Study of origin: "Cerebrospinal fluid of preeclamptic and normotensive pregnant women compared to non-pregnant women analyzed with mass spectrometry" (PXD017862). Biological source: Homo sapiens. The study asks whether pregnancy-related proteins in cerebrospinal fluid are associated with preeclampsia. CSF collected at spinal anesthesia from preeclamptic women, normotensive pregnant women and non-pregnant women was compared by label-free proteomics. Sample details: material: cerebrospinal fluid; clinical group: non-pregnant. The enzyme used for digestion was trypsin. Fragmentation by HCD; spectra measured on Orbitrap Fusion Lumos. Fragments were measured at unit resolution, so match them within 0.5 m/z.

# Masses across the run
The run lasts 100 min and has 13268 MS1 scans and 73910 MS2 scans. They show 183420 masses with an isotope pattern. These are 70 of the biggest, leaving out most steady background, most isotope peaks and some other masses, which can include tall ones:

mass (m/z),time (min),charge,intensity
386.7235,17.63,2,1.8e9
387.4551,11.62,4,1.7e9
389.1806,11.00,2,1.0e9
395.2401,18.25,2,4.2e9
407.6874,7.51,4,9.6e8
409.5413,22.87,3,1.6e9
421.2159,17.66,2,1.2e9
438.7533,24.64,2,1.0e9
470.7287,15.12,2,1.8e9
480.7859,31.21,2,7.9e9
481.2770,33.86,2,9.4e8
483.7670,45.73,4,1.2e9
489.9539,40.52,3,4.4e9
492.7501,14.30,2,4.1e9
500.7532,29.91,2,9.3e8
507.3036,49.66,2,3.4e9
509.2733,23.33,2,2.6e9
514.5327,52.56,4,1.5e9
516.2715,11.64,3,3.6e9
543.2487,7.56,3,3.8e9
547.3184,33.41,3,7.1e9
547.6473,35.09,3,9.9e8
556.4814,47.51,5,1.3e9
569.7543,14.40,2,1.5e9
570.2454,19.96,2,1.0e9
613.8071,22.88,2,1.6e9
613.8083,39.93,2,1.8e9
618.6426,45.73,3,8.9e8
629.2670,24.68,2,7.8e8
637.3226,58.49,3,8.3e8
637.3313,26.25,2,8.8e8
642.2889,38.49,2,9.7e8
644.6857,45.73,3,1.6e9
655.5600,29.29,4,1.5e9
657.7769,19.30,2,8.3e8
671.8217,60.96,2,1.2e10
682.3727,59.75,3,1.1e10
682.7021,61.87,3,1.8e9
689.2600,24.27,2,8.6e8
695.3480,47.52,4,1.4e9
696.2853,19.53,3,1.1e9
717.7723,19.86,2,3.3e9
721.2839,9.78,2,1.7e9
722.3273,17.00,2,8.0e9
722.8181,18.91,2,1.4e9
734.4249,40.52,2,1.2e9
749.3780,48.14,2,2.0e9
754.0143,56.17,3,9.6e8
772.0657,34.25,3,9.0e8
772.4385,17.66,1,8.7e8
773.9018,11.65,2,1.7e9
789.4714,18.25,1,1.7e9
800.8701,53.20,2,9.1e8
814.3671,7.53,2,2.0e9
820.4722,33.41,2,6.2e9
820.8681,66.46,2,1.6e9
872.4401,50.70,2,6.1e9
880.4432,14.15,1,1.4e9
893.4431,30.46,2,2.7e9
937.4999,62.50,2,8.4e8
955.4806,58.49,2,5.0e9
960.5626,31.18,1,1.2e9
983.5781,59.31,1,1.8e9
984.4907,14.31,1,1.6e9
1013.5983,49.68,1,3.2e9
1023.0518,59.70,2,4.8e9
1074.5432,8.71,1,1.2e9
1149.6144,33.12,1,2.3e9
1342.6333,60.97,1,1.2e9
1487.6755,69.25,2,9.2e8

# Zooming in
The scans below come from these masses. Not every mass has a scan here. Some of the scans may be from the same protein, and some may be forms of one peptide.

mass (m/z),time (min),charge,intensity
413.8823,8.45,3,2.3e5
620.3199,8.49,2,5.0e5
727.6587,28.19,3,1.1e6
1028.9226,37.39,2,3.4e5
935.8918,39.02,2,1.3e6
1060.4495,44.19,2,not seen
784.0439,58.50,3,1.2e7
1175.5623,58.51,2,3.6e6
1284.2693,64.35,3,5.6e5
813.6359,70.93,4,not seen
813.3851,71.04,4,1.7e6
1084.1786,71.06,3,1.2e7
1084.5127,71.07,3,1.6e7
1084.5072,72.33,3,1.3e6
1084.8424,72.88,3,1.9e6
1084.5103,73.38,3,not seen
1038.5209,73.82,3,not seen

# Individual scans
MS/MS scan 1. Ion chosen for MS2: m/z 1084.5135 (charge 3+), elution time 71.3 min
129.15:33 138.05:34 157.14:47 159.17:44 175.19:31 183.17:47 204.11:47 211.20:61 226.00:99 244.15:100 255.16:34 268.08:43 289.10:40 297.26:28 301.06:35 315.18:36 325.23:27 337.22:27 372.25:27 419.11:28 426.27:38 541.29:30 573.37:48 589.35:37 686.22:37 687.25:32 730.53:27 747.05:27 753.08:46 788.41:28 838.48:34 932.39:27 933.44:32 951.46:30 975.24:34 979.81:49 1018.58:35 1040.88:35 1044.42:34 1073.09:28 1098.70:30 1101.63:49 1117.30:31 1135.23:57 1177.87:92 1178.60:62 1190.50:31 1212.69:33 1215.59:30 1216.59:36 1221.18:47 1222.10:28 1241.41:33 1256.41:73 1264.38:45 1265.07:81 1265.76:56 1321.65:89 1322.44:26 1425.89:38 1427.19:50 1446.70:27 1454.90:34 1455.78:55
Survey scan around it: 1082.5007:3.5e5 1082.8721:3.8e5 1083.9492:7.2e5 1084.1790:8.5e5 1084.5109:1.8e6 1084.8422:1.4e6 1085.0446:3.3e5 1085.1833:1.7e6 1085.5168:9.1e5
Possible peptides: {"GVSVGPILSSSASDIFC(cam)DNEN(deam)GPNFLFHNR": "45%", "GVSVGPILSSSASDIFC(cam)DNENGPNFLFHNR with an M+1 precursor": "35%", "GVSVGPILSSSASDIFC(cam)DN(deam)ENGPNFLFHNR": "5%"}
Marked peaks (top candidate):
- b3, 244.15
- y20++, 1177.87
- y23++, 1321.65
- y22++, 1265.07
- y9, 1101.63
- y4, 573.37
- b2, 157.14
- y2, 289.10
- y3, 426.27
- b15++ or y5, 686.22
- y10, 1216.59
- b20++, 1018.58
- a2, 129.15
- y1, 175.19
- y25+++, 951.46
- b4-H2O, 325.23
- y12++, 730.53
- a5, 372.25
- y15-H2O++, 932.39

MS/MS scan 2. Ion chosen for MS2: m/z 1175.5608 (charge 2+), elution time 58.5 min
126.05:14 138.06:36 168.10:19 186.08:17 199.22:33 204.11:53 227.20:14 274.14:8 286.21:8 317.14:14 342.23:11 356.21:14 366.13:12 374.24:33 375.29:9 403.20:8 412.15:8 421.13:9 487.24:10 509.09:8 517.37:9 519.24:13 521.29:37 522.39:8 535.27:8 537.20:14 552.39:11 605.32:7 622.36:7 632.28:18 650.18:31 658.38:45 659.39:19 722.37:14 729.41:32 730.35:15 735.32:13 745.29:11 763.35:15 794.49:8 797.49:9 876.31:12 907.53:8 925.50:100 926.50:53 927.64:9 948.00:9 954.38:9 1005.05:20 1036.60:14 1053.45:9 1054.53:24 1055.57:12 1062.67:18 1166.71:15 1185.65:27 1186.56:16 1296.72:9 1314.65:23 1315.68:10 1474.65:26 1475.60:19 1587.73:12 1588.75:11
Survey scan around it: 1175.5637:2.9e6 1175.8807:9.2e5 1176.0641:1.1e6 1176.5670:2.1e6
Possible peptides: {"IIDGGSGYLC(cam)EMEPVAHFGLGK": "99%"}
Marked peaks:
- y9, 925.50
- y9 13C, 926.50
- y2, 204.11
- y6, 658.38
- y5, 521.29
- a2, 199.22
- y4, 374.24
- y7, 729.41
- y11, 1185.65
- y13, 1474.65
- y10, 1054.53
- y12, 1314.65
- y19++, 1005.05
- y6 13C, 659.39
- y13 13C, 1475.60
- y20++, 1062.67
- y2-H2O, 186.08
- y11 13C, 1186.56
- b8, 763.35
- precursor-H2O++, 1166.71
- y7 13C, 730.35
- y4-H2O, 356.21
- b10 or y10-H2O, 1036.60
- y3, 317.14
- b2, 227.20
- a8, 735.32
- b9 or y15++, 876.31
- y14, 1587.73
- y10 13C, 1055.57
- y14 13C, 1588.75
- b3, 342.23
- b8-H2O, 745.29
- y12 13C, 1315.68
- y17++, 948.00
- y20-H2O++, 1053.45
- y4 13C, 375.29
- y12-H2O or b12, 1296.72
- y9-H2O, 907.53
- y14++, 794.49
- y5 13C, 522.39

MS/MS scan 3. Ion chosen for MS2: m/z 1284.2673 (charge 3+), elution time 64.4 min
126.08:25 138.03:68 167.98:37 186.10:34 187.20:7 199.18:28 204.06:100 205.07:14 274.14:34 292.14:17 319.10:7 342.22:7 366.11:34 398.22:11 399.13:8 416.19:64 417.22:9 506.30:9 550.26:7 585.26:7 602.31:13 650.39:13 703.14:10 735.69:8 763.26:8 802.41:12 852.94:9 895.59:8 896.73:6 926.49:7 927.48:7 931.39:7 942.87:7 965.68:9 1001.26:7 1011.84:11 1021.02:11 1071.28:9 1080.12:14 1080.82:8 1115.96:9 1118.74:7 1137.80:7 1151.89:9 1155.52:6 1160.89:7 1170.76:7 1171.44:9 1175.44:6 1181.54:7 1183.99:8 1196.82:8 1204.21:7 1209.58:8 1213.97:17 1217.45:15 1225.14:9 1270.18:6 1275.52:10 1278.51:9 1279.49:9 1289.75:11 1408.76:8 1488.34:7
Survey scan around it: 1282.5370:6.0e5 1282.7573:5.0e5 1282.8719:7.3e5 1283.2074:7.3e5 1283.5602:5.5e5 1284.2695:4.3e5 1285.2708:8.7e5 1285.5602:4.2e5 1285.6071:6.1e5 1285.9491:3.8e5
Compared with scan 2, this peptide measures about 1500.67 Da heavier. Recurring here: that scan's b3, b8 and y2.
Possible peptides: {"IIDGGSGYLC(cam)EMEPVAHFGLGKDEASSVEVTWPDGK": "99%"}
Marked peaks:
- y2, 204.06
- y4, 416.19
- y2-H2O, 186.10
- a2, 199.18
- y23++, 1213.97
- y20++, 1080.12
- y5, 602.31
- y7, 802.41
- y19++, 1011.84
- y4-H2O, 398.22
- y13++ or y6, 703.14
- y12, 1275.52
- y4 13C, 417.22
- y32+++, 1151.89
- y21++, 1115.96
- y16++, 852.94
- b8, 763.26
- y3, 319.10
- y5-NH3, 585.26
- y8, 931.39
- b3, 342.22
- y27++, 1488.34
- y33+++, 1170.76

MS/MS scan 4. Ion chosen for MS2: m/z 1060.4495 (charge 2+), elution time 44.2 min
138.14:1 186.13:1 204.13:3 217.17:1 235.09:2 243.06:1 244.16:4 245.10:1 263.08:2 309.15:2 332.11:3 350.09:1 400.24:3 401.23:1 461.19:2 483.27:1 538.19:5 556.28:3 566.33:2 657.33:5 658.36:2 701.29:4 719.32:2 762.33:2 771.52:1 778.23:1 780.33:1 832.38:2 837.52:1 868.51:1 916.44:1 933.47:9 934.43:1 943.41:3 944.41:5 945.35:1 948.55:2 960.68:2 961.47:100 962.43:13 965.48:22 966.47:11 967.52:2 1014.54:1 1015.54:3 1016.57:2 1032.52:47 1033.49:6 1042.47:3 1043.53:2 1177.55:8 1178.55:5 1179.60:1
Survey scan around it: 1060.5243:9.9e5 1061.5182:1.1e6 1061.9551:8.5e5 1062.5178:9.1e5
Possible peptides: {"DFSEDQ(deam)GYPDPPNPC(cam)PVGK": "95%"}
Marked peaks:
- y9, 965.48
- y9 13C, 966.47
- y11, 1177.55
- y11 13C, 1178.55
- y6, 657.33
- y4, 400.24
- y2, 204.13
- b8, 943.41
- b3-H2O, 332.11
- b7-H2O, 762.33
- a2, 235.09
- y6 13C, 658.36
- y4 13C, 401.23

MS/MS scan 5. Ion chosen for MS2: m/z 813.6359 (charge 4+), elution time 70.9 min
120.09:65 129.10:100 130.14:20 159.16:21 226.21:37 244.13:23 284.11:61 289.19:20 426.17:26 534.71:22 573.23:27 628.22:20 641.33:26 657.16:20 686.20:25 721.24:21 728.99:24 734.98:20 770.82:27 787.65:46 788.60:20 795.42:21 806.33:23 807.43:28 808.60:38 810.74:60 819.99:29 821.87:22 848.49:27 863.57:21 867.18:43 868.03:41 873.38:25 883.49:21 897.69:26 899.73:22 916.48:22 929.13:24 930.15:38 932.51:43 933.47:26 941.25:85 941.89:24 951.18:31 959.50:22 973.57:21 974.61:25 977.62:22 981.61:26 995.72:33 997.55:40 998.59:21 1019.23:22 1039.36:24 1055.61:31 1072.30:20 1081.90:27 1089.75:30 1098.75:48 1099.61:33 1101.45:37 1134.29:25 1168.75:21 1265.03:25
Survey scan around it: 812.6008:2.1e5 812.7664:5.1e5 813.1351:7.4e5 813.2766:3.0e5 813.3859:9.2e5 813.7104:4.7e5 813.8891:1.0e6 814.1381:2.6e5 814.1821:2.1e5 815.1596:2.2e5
Possible peptides: {"GVSVGPILSSSASDIFC(cam)DNENGPNFLFHNR with an M+1 precursor": "40%", "GVSVGPILSSSASDIFC(cam)DNEN(deam)GPNFLFHNR": "40%", "GVSVGPILSSSASDIFC(cam)DN(deam)ENGPNFLFHNR": "5%"}
Marked peaks (top candidate):
- a2, 129.10
- y15++, 941.25
- Imm-F, 120.09
- b9, 810.74
- y18++, 1098.75
- y13++, 787.65
- y16++, 997.55
- y9, 1101.45
- b3-H2O, 226.21
- b12, 1055.61
- y25+++, 951.18
- y4, 573.23
- y3, 426.17
- b15++ or y5, 686.20
- y22++, 1265.03
- y19++, 1134.29
- b3, 244.13
- y20-H2O++, 1168.75
- y2, 289.19

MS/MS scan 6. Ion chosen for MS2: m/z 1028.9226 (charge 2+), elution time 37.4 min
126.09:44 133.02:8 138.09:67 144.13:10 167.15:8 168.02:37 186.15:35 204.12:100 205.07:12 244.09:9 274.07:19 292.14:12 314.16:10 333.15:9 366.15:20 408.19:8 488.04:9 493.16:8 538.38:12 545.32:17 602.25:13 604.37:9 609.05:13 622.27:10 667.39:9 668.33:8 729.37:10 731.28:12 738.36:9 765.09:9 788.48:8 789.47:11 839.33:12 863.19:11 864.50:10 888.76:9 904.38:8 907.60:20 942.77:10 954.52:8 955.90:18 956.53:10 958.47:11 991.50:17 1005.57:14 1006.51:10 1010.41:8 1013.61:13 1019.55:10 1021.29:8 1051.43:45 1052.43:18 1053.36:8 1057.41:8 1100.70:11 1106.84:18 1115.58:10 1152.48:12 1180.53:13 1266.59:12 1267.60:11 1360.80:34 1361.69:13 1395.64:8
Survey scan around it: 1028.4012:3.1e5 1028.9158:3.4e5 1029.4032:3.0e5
Possible peptides: {"TDDGC(cam)LENTPDTAEFSRE": "90%"}
Marked peaks:
- y9, 1051.43
- y9 13C, 1052.43
- y7, 839.33
- y11, 1266.59
- y4, 538.38
- y10, 1152.48
- y11 13C, 1267.60
- b3-H2O, 314.16
- y5, 667.39
- y6, 738.36
- y12, 1395.64
- y8, 954.52

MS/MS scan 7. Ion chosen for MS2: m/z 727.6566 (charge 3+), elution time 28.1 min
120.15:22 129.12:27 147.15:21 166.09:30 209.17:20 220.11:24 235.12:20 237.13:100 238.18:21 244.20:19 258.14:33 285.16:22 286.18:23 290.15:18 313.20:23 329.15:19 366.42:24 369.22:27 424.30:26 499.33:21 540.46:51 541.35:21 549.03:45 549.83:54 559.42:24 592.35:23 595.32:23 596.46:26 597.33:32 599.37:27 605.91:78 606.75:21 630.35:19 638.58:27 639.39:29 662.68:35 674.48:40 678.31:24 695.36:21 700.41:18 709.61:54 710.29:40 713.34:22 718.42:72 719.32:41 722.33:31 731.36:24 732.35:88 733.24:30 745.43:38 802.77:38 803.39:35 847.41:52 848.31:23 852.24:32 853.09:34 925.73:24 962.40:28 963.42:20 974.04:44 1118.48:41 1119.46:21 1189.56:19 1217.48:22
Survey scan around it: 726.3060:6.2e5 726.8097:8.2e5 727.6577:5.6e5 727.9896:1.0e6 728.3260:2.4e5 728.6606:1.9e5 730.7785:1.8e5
Possible peptides: {"GDGTFVDAAASAGVDDPHQ(deam)HGR": "95%"}
Marked peaks:
- y6, 732.35
- y14++, 709.61
- y7, 847.41
- y10, 1118.48
- y13++, 674.48
- y16++, 802.77
- y15++, 745.43
- y17++, 852.24
- y6 13C, 733.24
- y8, 962.40
- y3, 369.22
- y7++, 424.30
- y18++, 925.73
- b4-H2O, 313.20
- y11++, 595.32
- y7 13C, 848.31
- Imm-F, 120.15
- y10 13C, 1119.46
- y8 13C, 963.42
- y11, 1189.56

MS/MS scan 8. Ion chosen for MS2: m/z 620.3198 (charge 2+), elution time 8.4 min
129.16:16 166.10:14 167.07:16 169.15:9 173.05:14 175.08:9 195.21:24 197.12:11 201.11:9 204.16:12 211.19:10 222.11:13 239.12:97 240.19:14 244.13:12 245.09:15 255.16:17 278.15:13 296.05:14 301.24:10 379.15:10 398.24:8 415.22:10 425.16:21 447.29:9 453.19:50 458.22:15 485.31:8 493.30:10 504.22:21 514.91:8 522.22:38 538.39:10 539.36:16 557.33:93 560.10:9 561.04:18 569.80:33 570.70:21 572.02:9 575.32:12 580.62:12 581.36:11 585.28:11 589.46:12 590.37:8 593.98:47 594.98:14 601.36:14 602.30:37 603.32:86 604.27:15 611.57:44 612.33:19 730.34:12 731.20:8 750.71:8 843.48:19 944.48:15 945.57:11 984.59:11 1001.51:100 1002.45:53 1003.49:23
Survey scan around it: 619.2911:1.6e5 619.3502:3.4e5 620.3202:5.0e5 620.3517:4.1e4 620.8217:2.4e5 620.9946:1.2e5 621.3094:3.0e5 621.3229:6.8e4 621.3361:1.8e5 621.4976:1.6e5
Possible peptides: {"THGTLESVNGPK": "99%"}
Marked peaks:
- y10, 1001.51
- b2, 239.12
- y10 13C, 1002.45
- precursor-H2O++, 611.57
- y11++, 569.80
- y8, 843.48
- y1-H2O, 129.16
- y9, 944.48
- y6, 601.36
- b3, 296.05
- b3-H2O, 278.15
- y2, 244.13
- y7, 730.34
- y9 13C, 945.57
- b4-H2O, 379.15
- a2, 211.19
- y3, 301.24
- y4, 415.22
- y4-NH3, 398.24

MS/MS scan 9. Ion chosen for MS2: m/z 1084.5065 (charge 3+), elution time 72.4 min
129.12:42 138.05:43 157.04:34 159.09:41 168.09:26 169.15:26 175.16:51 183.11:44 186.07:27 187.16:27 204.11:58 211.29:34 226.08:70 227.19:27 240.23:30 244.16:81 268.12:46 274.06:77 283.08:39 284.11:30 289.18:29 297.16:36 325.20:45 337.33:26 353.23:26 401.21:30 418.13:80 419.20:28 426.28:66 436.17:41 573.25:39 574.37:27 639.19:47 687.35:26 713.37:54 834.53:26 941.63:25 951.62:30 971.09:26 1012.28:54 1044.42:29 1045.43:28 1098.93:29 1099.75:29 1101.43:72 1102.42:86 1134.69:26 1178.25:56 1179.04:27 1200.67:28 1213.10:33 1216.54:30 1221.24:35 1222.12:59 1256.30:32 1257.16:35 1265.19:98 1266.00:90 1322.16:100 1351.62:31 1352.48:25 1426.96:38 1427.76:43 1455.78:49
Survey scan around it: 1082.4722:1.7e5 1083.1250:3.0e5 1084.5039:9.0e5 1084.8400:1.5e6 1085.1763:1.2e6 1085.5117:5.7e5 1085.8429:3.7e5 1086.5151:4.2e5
Possible peptides: {"GVSVGPILSSSASDIFC(cam)DNEN(deam)GPNFLFHNR": "55%", "GVSVGPILSSSASDIFC(cam)DNENGPNFLFHN(deam)R": "10%", "GVSVGPILSSSASDIFC(cam)DNENGPN(deam)FLFHNR": "10%"}
Marked peaks (top candidate):
- y22++, 1265.19
- b3, 244.16
- y9, 1101.43
- y3, 426.28
- y20++, 1178.25
- y1, 175.16
- b4-H2O, 325.20
- a2, 129.12
- y4, 573.25
- y25++, 1426.96
- b2, 157.04
- y10, 1216.54
- y25+++, 951.62
- y8, 1044.42
- y2, 289.18
- y18++, 1098.93
- y19++, 1134.69
- y15++, 941.63

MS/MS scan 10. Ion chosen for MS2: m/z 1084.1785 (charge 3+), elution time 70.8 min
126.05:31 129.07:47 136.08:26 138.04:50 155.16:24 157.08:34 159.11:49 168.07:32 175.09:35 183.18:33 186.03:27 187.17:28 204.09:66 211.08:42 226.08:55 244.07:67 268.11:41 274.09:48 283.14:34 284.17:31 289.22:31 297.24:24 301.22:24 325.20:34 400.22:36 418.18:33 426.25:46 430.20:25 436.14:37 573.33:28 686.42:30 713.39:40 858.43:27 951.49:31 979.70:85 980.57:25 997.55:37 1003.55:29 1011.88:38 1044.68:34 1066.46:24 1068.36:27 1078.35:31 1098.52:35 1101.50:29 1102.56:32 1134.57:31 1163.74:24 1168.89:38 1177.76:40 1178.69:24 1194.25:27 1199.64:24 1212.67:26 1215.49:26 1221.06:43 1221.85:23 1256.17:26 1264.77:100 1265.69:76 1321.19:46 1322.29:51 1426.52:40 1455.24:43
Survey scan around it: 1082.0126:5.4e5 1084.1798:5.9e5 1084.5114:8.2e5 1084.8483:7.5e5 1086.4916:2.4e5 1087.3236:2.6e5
Possible peptides: {"GVSVGPILSSSASDIFC(cam)DNENGPNFLFHNR": "99%"}
Marked peaks:
- y22++, 1264.77
- b3, 244.07
- b3-H2O, 226.08
- a2, 129.07
- y3, 426.25
- y23++, 1321.19
- y21++, 1221.06
- y25++, 1426.52
- y20++, 1177.76
- y16++, 997.55
- b5, 400.22
- y1, 175.09
- y18++, 1098.52
- y8, 1044.68
- b4-H2O, 325.20
- b2, 157.08
- precursor-H2O+++, 1078.35
- y2, 289.22
- y25+++, 951.49
- y5, 686.42
- y9, 1101.50
- y27+++, 1003.55
- y4, 573.33
- y10, 1215.49
- b21-H2O++, 1066.46

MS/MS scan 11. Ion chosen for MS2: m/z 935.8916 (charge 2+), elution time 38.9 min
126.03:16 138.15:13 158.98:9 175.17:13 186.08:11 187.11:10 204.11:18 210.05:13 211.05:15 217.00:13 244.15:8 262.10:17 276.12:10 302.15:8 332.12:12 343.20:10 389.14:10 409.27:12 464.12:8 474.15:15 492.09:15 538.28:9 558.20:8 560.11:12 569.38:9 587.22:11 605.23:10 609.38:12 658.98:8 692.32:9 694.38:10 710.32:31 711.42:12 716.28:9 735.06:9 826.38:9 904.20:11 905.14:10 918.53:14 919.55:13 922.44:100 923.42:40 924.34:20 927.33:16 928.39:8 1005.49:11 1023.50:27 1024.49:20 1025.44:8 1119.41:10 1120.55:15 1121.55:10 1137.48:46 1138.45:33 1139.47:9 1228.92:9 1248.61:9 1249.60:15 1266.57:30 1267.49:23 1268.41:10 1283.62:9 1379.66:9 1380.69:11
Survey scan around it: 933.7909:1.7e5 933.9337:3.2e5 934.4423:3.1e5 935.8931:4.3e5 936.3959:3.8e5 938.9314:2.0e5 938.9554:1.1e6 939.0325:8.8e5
Possible peptides: {"TDDGCLENTPDTAEFSR": "99%"}
Marked peaks:
- y8, 922.44
- y10, 1137.48
- y8 13C, 923.42
- y10 13C, 1138.45
- y6, 710.32
- y11, 1266.57
- y9, 1023.50
- y11 13C, 1267.49
- y9 13C, 1024.49
- y2, 262.10
- b5, 492.09
- b5-H2O, 474.15
- y1, 175.17
- b2, 217.00
- y5, 609.38
- y3, 409.27
- y6 13C, 711.42
- b3, 332.12
- b6-H2O, 587.22
- b4, 389.14
- b6, 605.23
- y10++, 569.38
- y12, 1379.66
- y4, 538.28
- y6-H2O, 692.32
- b7-H2O, 716.28
- y2-H2O, 244.15
- a5, 464.12

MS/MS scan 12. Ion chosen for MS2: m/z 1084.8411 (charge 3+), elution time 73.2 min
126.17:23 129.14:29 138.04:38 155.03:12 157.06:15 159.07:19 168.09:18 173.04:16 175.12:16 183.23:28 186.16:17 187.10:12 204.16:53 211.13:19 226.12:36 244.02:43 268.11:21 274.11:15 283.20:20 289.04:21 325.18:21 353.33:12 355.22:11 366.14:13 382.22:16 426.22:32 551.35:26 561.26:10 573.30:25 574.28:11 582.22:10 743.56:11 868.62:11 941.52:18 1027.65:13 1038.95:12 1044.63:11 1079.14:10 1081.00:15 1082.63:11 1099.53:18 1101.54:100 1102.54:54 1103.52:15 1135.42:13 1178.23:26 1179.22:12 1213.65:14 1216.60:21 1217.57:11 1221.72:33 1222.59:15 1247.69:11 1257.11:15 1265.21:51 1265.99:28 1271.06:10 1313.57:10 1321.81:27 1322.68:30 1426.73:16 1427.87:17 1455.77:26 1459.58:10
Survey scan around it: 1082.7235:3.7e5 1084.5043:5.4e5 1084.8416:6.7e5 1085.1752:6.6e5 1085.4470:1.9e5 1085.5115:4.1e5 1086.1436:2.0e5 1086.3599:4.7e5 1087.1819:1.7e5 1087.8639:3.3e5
Possible peptides: {"GVSVGPILSSSASDIFC(cam)DNEN(deam)GPNFLFHNR with an M+1 precursor": "85%"}
Marked peaks:
- y9, 1101.54
- y9 13C, 1102.54
- y22++, 1265.21
- b3, 244.02
- b3-H2O, 226.12
- y21++, 1221.72
- y3, 426.22
- a2, 129.14
- y23++, 1321.81
- y20++, 1178.23
- y9++, 551.35
- y4, 573.30
- y2, 289.04
- y10, 1216.60
- b4-H2O, 325.18
- y15++, 941.52
- y25++, 1426.73
- y1, 175.12
- b5-H2O, 382.22
- b2, 157.06
- y4 13C, 574.28
- y10 13C, 1217.57
- y8, 1044.63
- y12, 1459.58

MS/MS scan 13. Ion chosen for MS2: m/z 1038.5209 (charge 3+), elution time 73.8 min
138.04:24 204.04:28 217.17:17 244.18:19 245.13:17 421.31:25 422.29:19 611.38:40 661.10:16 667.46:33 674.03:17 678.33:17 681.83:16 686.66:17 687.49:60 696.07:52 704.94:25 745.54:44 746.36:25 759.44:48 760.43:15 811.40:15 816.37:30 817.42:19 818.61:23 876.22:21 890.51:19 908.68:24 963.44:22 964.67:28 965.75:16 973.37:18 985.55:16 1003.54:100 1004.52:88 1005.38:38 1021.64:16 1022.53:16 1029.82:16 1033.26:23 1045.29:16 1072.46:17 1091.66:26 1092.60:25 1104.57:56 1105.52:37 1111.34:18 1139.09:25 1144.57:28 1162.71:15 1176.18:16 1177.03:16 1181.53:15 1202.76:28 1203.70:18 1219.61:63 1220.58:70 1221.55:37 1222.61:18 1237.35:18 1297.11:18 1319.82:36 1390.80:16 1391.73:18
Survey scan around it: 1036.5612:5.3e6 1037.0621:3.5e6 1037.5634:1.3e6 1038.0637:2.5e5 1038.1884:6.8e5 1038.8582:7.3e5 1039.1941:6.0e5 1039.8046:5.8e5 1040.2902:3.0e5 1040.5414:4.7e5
Possible peptides: {"HPPVQWAFQETSVESAVDTPFPAGIFVR with an M+1 precursor": "75%", "HPPVQWAFQ(deam)ETSVESAVDTPFPAGIFVR": "5%"}
Marked peaks (top candidate):
- y9, 1003.54
- b10, 1220.58
- y11, 1219.61
- y10, 1104.57
- y7, 759.44
- b6 or b13-H2O++, 745.54
- b10 13C, 1221.55
- y10 13C, 1105.52
- b7, 816.37
- b9, 1091.66
- b12++, 704.94
- y3, 421.31
- b8, 963.44
- b7 13C, 817.42
- b2-H2O, 217.17
- y9-H2O, 985.55
- y7 13C, 760.43

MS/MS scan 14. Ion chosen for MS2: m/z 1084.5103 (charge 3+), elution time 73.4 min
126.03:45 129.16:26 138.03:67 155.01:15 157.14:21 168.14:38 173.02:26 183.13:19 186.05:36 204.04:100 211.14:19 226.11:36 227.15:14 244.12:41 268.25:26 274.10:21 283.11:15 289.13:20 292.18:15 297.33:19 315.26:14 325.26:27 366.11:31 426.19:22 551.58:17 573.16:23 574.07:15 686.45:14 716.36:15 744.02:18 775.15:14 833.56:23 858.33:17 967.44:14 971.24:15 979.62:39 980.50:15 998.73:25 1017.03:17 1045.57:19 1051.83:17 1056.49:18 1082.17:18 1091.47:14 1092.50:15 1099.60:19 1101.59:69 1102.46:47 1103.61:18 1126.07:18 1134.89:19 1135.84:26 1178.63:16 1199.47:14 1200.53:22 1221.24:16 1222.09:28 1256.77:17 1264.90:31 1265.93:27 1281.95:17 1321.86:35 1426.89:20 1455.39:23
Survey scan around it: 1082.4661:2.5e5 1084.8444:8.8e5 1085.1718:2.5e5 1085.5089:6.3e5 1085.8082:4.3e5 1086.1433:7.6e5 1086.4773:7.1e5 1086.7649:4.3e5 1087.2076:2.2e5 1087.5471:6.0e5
Relative to scan 10, this peptide measures about 1.00 Da heavier. The peaks in common include scan 10's b2, b3, y2, y3, y4, y5, y22++ and y25++.
Possible peptides: {"GVSVGPILSSSASDIFC(cam)DNENGPN(deam)FLFHNR": "55%", "GVSVGPILSSSASDIFC(cam)DNEN(deam)GPNFLFHNR": "40%"}
Marked peaks (top candidate):
- b3, 244.12
- b3-H2O, 226.11
- y23++, 1321.86
- y22++, 1264.90
- b4-H2O, 325.26
- a2, 129.16
- y26++, 1455.39
- y6, 833.56
- y4, 573.16
- y3, 426.19
- b2, 157.14
- y2, 289.13
- y25++, 1426.89
- y8, 1045.57
- y19++, 1134.89
- y10-NH3, 1199.47
- y5, 686.45

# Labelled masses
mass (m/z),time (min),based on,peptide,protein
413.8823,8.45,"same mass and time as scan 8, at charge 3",THGTLESVNGPK,BDNF
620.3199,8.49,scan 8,THGTLESVNGPK,BDNF
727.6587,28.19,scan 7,GDGTFVDAAASAGVDDPHQ(deam)HGR,CRTAC1
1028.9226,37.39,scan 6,TDDGC(cam)LENTPDTAEFSRE,a variant or close relative of SCG5
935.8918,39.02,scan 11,TDDGCLENTPDTAEFSR,a variant or close relative of SCG5
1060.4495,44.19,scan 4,DFSEDQ(deam)GYPDPPNPC(cam)PVGK,SCG5
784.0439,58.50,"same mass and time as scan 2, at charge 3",IIDGGSGYLC(cam)EMEPVAHFGLGK,CRTAC1
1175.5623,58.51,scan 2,IIDGGSGYLC(cam)EMEPVAHFGLGK,CRTAC1
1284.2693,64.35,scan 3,IIDGGSGYLC(cam)EMEPVAHFGLGKDEASSVEVTWPDGK,CRTAC1
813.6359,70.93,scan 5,GVSVGPILSSSASDIFC(cam)DNENGPNFLFHNR with an M+1 precursor (modification uncertain),CRTAC1
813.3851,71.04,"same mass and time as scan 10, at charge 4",GVSVGPILSSSASDIFC(cam)DNENGPNFLFHNR,CRTAC1
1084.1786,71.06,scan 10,GVSVGPILSSSASDIFC(cam)DNENGPNFLFHNR,CRTAC1
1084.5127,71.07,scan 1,GVSVGPILSSSASDIFC(cam)DNEN(deam)GPNFLFHNR (modification uncertain),CRTAC1
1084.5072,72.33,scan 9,GVSVGPILSSSASDIFC(cam)DNEN(deam)GPNFLFHNR (uncertain),"CRTAC1, if the peptide is right"
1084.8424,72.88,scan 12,GVSVGPILSSSASDIFC(cam)DNEN(deam)GPNFLFHNR with an M+1 precursor,CRTAC1
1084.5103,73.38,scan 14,GVSVGPILSSSASDIFC(cam)DNENGPN(deam)FLFHNR (site uncertain),CRTAC1
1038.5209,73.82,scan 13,HPPVQWAFQETSVESAVDTPFPAGIFVR with an M+1 precursor (uncertain),"RARRES2, if the peptide is right"

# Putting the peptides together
- Scans 1, 2, 3, 5, 7, 10, 12 and 14: 4 peptides of Cartilage acidic protein 1 (CRTAC1, Q9NQ79). These scans cover residues 242-293 and 476-511 of its 661 residues. Scan 9 may belong here too.
- Scans 4, 6 and 11: 3 peptides of Neuroendocrine protein 7B2 (SCG5, P05408) or of its close relatives.